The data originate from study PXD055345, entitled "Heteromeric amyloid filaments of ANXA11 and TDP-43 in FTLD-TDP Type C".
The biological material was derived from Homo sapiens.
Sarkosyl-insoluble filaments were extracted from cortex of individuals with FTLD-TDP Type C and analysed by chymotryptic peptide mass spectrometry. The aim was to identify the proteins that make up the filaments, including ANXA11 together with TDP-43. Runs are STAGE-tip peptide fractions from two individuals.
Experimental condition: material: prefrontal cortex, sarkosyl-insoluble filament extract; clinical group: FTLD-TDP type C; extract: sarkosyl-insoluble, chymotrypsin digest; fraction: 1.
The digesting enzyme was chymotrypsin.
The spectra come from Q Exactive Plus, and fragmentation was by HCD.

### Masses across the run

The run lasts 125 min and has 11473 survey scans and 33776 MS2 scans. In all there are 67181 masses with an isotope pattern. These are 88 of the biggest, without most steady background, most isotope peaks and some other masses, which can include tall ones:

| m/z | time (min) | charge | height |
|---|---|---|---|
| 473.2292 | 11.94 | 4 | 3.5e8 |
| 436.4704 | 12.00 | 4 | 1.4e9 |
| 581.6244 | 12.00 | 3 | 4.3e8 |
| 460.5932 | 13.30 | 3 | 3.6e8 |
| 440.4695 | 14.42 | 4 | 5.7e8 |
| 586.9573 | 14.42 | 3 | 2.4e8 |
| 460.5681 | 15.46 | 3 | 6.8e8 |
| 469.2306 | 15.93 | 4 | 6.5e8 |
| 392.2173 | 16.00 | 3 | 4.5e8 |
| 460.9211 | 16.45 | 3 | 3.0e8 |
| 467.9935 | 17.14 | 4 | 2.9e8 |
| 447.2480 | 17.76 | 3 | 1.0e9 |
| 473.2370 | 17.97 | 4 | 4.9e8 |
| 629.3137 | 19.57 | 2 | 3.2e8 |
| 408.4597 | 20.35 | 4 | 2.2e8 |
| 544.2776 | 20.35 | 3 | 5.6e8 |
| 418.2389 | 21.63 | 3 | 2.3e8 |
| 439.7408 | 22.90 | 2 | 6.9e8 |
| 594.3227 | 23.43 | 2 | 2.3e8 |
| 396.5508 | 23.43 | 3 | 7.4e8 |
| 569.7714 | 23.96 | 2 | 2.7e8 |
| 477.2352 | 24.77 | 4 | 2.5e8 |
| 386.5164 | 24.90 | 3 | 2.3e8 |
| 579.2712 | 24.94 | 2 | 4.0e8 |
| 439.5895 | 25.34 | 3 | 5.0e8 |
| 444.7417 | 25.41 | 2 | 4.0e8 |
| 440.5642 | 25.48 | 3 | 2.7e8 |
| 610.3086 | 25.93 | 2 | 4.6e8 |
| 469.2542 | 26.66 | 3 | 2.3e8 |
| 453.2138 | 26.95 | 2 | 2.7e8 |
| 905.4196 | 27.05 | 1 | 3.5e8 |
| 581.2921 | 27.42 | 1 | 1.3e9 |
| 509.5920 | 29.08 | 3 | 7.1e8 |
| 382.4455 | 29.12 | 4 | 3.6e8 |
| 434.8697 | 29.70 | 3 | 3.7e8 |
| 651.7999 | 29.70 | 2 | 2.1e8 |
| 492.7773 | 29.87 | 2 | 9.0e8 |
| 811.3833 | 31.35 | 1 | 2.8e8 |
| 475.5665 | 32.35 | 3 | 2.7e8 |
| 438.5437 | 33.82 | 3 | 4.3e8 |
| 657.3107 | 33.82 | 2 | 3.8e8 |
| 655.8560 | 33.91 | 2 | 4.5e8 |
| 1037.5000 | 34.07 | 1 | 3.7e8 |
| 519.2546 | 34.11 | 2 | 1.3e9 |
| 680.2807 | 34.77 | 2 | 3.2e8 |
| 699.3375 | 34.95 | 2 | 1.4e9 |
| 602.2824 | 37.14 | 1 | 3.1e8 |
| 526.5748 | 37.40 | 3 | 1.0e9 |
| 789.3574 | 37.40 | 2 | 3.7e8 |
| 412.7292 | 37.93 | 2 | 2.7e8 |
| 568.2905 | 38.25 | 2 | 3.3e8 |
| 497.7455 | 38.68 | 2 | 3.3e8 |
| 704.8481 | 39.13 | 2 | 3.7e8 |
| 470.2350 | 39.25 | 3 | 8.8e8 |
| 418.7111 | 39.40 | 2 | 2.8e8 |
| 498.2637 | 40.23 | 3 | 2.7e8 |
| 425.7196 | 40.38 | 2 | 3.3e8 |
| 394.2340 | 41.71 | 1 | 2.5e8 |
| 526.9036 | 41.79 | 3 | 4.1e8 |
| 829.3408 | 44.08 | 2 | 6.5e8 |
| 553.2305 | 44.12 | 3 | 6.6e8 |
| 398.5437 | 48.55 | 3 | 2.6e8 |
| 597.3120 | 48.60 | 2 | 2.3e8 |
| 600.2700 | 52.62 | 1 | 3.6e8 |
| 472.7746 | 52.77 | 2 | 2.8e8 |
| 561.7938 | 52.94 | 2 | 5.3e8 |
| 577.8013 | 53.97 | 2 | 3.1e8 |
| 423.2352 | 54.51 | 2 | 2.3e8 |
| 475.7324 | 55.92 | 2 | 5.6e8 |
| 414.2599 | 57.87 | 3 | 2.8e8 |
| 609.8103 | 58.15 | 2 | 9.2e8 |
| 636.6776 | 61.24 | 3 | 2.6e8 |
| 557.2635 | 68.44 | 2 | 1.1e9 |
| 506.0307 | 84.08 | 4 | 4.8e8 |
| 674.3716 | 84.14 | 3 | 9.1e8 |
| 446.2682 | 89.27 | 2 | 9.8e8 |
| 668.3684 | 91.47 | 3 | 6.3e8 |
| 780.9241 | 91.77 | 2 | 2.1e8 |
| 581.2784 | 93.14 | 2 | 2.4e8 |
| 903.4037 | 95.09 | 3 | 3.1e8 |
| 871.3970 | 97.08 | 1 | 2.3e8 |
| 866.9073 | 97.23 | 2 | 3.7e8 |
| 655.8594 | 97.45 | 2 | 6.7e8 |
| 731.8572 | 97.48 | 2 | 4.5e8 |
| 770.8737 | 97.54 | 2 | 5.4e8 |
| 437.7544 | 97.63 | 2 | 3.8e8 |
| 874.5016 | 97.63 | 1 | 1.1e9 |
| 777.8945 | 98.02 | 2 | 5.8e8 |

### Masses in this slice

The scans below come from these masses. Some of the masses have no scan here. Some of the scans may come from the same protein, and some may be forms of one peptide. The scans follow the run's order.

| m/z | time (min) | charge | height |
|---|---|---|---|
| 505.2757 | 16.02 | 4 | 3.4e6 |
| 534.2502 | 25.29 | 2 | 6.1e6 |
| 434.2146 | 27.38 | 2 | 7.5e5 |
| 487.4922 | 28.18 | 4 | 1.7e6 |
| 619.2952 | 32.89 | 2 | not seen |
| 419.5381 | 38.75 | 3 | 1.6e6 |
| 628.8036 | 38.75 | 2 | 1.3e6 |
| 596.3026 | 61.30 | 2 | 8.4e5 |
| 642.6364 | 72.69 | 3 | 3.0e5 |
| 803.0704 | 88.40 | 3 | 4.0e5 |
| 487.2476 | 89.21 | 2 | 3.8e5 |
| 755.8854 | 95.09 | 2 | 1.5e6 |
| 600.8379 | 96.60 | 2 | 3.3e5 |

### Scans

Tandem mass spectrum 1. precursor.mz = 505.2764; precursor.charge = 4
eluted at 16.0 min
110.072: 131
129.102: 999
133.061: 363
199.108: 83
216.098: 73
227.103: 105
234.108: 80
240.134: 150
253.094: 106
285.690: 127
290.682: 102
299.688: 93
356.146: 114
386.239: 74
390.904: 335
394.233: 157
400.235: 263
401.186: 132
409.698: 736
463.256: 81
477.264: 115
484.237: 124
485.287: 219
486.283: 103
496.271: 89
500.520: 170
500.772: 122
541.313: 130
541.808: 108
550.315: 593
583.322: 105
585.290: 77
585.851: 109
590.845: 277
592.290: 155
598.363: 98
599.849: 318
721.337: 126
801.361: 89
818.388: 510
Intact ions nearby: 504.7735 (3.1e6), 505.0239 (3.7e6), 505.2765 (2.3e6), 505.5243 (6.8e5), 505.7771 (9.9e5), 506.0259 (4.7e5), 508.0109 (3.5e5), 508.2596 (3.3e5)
Annotated peaks: no assignments
Possible sequences: not identified

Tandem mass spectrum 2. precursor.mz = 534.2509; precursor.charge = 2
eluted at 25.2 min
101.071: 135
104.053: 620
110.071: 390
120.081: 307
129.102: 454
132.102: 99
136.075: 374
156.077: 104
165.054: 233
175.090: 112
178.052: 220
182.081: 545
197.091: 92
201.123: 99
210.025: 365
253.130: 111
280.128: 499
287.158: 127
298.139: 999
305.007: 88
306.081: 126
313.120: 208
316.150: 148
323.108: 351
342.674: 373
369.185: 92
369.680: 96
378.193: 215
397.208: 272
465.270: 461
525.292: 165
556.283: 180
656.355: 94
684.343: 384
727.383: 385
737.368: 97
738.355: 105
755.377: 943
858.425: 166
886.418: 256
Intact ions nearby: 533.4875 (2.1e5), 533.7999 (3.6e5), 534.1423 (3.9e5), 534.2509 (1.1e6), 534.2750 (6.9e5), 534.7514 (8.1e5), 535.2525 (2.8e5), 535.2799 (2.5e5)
Annotated peaks:
  101.071 a(1)
  104.053 imm. M
  136.075 imm. Y
  182.081 y(1)
  313.120 y(2)
  342.674 b(6)^2
  369.185 b(7)-H2O^2
  369.680 b(7)-NH3^2
  378.193 b(7)^2
  556.283 b(5)
  684.343 b(6)
  727.383 a(7)
  737.368 b(7)-H2O
  738.355 b(7)-NH3
  755.377 b(7)
  858.425 a(8)
  886.418 b(8)
Possible sequences:
* QREAAQAMY [very high]
From: NADH dehydrogenase [ubiquinone] 1 alpha subcomplex assembly factor 3 (NDUFAF3, Q9BU61)

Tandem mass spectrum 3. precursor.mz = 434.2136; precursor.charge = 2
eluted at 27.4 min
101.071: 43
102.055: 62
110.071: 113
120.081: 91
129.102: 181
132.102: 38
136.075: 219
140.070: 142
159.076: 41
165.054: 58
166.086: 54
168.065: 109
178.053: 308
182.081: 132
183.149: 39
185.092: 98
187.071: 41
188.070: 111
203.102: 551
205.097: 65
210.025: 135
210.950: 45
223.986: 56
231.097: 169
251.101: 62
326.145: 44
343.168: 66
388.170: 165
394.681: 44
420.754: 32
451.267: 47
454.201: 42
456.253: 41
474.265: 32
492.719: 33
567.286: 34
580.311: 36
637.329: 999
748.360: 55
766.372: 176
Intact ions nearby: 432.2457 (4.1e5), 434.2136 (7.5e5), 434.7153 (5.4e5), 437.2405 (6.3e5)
Annotated peaks:
  102.055 imm. E
  136.075 imm. Y
  159.076 internal-EG-CO
  182.081 y(1)
  187.071 internal-EG
  203.102 a(2)
  231.097 b(2)
  451.267 y(3)
  456.253 internal-GERL
  580.311 y(4)
  637.329 y(5)
  748.360 y(6)-H2O
  766.372 y(6)
Possible sequences:
* TEGERLY [very high]
From: Arf-GAP with Rho-GAP domain, ANK repeat and PH domain-containing protein 1 (ARAP1, Q96P48)

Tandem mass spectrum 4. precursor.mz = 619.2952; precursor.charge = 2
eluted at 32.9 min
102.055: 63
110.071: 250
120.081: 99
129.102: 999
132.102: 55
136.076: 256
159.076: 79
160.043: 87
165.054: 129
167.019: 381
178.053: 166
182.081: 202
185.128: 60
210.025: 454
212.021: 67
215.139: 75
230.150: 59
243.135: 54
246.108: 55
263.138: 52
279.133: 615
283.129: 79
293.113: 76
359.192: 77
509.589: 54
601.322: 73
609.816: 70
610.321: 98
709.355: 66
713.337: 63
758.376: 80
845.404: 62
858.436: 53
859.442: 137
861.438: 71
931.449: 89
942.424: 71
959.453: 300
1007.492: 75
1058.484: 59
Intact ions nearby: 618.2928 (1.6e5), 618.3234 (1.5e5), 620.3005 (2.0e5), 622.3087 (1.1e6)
Annotated peaks:
  136.076 imm. Y
  159.076 b(2)
  182.081 y(1)
  279.133 y(2)
  359.192 internal-SLAS
  758.376 b(8)
  845.404 b(9)
  942.424 b(10)-NH3
  959.453 b(10)
Possible sequences:
* TGRDGSLASNPY [high]
From: Ubiquitin-associated protein 2-like (UBAP2L, Q14157)

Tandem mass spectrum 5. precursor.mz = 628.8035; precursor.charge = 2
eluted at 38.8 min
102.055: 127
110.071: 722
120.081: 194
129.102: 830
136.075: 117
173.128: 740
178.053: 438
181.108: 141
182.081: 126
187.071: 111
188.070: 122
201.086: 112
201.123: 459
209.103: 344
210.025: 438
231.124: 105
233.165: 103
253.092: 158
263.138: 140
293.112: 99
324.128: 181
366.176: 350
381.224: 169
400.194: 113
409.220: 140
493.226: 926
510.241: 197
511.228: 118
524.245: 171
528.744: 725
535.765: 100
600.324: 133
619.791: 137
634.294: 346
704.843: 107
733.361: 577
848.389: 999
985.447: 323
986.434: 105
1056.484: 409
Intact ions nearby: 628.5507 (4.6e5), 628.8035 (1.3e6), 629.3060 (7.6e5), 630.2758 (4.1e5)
Annotated peaks:
  110.071 imm. H
  173.128 a(2)
  181.108 internal-AH-CO
  201.123 b(2)
  209.103 internal-AH
  253.092 internal-HD
  324.128 internal-AHD
  381.224 a(4)
  409.220 b(4)
  493.226 y(8)^2
  524.245 b(5)
  528.744 y(9)^2
  634.294 y(5)
  733.361 y(6)
  848.389 y(7)
  985.447 y(8)
  1056.484 y(9)
Possible sequences:
* TVAHDVSARDW [very high]
From: Oxaloacetate tautomerase FAHD2A, mitochondrial (FAHD2A, Q96GK7) (or a close relative)

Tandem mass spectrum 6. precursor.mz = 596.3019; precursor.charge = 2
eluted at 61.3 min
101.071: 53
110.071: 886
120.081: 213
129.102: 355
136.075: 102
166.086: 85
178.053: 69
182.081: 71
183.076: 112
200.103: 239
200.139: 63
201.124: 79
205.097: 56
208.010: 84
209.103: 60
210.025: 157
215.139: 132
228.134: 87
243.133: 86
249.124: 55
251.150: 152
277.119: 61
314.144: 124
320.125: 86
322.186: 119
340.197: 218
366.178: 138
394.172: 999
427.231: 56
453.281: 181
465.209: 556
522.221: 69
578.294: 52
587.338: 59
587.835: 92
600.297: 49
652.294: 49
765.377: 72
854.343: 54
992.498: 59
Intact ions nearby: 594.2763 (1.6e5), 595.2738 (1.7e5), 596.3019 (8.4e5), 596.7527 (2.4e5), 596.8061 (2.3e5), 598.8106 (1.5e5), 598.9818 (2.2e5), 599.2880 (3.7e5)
Annotated peaks:
  101.071 imm. Q
  120.081 imm. F
  166.086 y(1)
  183.076 b(2)-NH3
  200.103 b(2)
  277.119 y(2)-NH3
  314.144 b(3)
  427.231 b(4)
  652.294 y(5)
  765.377 y(6)
  992.498 y(8)
Possible sequences:
* AQNLIDDKQF [very high]
From: SH3 and multiple ankyrin repeat domains protein 3 (SHANK3, Q9BYB0)

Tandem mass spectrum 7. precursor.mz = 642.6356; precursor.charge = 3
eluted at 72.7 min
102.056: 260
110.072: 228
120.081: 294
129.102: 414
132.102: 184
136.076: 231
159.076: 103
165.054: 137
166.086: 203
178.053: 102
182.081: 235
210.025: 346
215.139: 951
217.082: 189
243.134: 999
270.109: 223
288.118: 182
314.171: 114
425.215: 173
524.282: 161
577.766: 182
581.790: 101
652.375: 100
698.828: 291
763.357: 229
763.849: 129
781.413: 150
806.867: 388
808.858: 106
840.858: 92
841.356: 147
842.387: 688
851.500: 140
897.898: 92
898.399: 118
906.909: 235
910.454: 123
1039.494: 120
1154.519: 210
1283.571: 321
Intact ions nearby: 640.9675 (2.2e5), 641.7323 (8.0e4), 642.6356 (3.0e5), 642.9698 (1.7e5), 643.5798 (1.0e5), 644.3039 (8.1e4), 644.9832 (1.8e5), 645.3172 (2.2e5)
Annotated peaks:
  102.056 imm. E
  136.076 imm. Y
  159.076 internal-AS
  182.081 y(1)
  215.139 a(2)
  217.082 internal-SE
  243.134 b(2)
  270.109 internal-EAS-H2O
  288.118 internal-EAS
  314.171 b(3)
  425.215 y(3)
  524.282 y(4)
  577.766 y(9)^2
  652.375 y(5)
  698.828 y(11)^2
  763.357 y(12)^2
  781.413 y(6)
  806.867 y(13)^2
  842.387 y(14)^2
  897.898 y(15)-H2O^2
  898.399 y(15)-NH3^2
  906.909 y(15)^2
  910.454 y(7)
  1039.494 y(8)
  1154.519 y(9)
  1283.571 y(10)
Possible sequences:
* LEASEIEDEEEKVSRY [very high]
From: Arf-GAP with Rho-GAP domain, ANK repeat and PH domain-containing protein 1 (ARAP1, Q96P48)

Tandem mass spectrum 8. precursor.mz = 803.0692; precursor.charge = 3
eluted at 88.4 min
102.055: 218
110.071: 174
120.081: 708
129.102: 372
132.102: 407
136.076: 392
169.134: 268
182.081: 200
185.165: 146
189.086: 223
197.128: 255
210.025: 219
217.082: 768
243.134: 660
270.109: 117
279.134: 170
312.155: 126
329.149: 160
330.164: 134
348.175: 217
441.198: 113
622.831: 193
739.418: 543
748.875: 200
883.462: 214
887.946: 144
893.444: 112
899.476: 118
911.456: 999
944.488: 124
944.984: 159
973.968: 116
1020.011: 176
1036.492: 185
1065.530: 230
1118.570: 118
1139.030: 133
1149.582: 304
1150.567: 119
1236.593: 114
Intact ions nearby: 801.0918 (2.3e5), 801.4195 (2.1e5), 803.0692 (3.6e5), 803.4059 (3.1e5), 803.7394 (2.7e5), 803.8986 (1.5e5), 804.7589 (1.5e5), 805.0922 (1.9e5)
Annotated peaks:
  102.055 imm. E
  132.102 y(1)
  243.134 y(2)-H2O
  270.109 b(3)
  312.155 internal-DPV
  330.164 y(3)-H2O
  348.175 y(3)
  441.198 internal-DPVE
  748.875 y(14)^2
  883.462 a(9)
  893.444 b(9)-H2O
  911.456 b(9)
  973.968 b(19)^2
  1020.011 y(19)^2
  1065.530 b(11)
Possible sequences:
* GDPVESRGLPGPEDDKPTVISEL [high]
From: SH3 and multiple ankyrin repeat domains protein 3 (SHANK3, Q9BYB0)

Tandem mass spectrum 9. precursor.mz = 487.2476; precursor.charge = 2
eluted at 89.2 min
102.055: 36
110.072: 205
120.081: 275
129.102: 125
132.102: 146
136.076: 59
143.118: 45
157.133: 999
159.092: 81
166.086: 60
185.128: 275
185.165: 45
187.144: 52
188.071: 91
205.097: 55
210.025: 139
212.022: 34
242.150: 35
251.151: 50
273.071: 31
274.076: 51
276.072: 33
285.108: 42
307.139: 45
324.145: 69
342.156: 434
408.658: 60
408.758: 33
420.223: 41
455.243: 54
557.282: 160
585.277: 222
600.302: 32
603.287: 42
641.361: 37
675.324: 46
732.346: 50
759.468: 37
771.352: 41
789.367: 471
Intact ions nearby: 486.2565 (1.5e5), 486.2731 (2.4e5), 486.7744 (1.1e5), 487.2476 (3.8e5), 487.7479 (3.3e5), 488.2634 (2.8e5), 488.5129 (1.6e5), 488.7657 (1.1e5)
Annotated peaks:
  110.072 imm. H
  136.076 imm. Y
  157.133 a(2)
  159.092 imm. W
  185.128 b(2)
  205.097 y(1)
  242.150 b(3)
  251.151 internal-LH
  324.145 y(2)-H2O
  342.156 y(2)
  455.243 y(3)
  675.324 y(5)
  732.346 y(6)
  789.367 y(7)
Possible sequences:
* ALGGGYLHW [very high]
From: Large ribosomal subunit protein uL16m (MRPL16, Q9NX20)

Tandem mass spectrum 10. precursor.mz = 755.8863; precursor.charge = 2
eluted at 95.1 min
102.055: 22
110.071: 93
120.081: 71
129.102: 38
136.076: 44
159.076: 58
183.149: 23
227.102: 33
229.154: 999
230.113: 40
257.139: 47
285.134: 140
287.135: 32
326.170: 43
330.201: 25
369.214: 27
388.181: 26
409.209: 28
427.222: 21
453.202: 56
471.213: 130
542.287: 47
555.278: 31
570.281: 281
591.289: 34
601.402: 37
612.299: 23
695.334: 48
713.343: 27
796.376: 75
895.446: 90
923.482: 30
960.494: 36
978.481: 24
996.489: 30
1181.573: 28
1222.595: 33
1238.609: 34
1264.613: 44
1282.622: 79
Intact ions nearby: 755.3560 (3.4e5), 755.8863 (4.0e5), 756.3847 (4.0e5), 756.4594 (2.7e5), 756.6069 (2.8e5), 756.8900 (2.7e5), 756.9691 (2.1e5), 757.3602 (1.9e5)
Annotated peaks:
  102.055 imm. E
  110.071 imm. H
  120.081 imm. F
  159.076 internal-GT
  227.102 internal-PE
  229.154 y(2)
  230.113 internal-TQ
  257.139 a(2)
  285.134 b(2)
  287.135 internal-TQG
  326.170 internal-VPE
  330.201 y(3)
  369.214 y(4)-H2O
  388.181 internal-TQGT
  453.202 b(3)-H2O
  471.213 b(3)
  542.287 a(4)
  555.278 internal-PEVTQ
  570.281 b(4)
  591.289 b(10)^2
  612.299 internal-PEVTQG
  796.376 b(6)
  895.446 b(7)
  923.482 y(9)-H2O
  978.481 b(8)-H2O
  996.489 b(8)
  1181.573 b(10)
  1264.613 b(11)-H2O
  1282.622 b(11)
Possible sequences:
* HFWVPEVTQGTPL [very high]
From: NADH-ubiquinone oxidoreductase chain 2 (MT-ND2, P03891)

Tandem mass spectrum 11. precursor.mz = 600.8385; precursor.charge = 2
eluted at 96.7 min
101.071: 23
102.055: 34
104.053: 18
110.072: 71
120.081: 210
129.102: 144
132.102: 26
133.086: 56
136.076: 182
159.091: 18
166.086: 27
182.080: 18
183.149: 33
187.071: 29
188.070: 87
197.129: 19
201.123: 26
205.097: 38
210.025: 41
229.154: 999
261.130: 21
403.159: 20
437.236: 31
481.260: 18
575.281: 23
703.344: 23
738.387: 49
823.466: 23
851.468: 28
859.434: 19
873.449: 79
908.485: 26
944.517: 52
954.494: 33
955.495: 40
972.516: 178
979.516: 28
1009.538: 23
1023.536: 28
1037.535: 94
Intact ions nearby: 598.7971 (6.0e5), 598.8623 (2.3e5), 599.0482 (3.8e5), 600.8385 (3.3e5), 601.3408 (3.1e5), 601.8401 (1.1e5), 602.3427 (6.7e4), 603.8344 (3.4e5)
Annotated peaks:
  101.071 imm. Q
  104.053 imm. M
  132.102 y(1)
  197.129 internal-VP
  229.154 y(2)
  575.281 b(5)
  703.344 b(6)
  873.449 b(8)
  944.517 a(9)
  955.495 b(9)-NH3
  972.516 b(9)
Possible sequences:
* KSMLDQLGVPL [very high]
From: Peroxiredoxin-like 2A (PRXL2A, Q9BRX8)

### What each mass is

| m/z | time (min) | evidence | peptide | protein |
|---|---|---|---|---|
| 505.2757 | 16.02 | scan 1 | not assigned | - |
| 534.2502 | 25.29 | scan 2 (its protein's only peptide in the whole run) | QREAAQAMY | NDUFAF3 (rests on one peptide) |
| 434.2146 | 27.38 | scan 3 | TEGERLY | ARAP1 |
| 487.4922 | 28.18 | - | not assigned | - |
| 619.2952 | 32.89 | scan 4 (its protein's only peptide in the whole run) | TGRDGSLASNPY | UBAP2L (rests on one peptide) |
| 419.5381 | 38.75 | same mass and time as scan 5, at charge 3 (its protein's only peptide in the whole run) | TVAHDVSARDW | FAHD2A (or a close relative) (rests on one peptide) |
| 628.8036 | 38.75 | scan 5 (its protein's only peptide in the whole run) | TVAHDVSARDW | FAHD2A (or a close relative) (rests on one peptide) |
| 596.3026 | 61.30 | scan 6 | AQNLIDDKQF | SHANK3 |
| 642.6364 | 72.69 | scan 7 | LEASEIEDEEEKVSRY | ARAP1 |
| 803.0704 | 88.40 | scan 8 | GDPVESRGLPGPEDDKPTVISEL | SHANK3 |
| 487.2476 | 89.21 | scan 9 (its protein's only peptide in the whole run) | ALGGGYLHW | MRPL16 (rests on one peptide) |
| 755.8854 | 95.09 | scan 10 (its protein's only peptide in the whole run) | HFWVPEVTQGTPL | MT-ND2 (rests on one peptide) |
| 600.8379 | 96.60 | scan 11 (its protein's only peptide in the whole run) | KSMLDQLGVPL | PRXL2A (rests on one peptide) |

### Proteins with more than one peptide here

- Scans 3 and 7: 2 peptides of Arf-GAP with Rho-GAP domain, ANK repeat and PH domain-containing protein 1 (ARAP1, Q96P48). These scans cover residues 822-828 and 1052-1067 of its 1450 residues.
- Scans 6 and 8: 2 peptides of SH3 and multiple ankyrin repeat domains protein 3 (SHANK3, Q9BYB0). These scans cover residues 173-182 and 1550-1572 of its 1806 residues.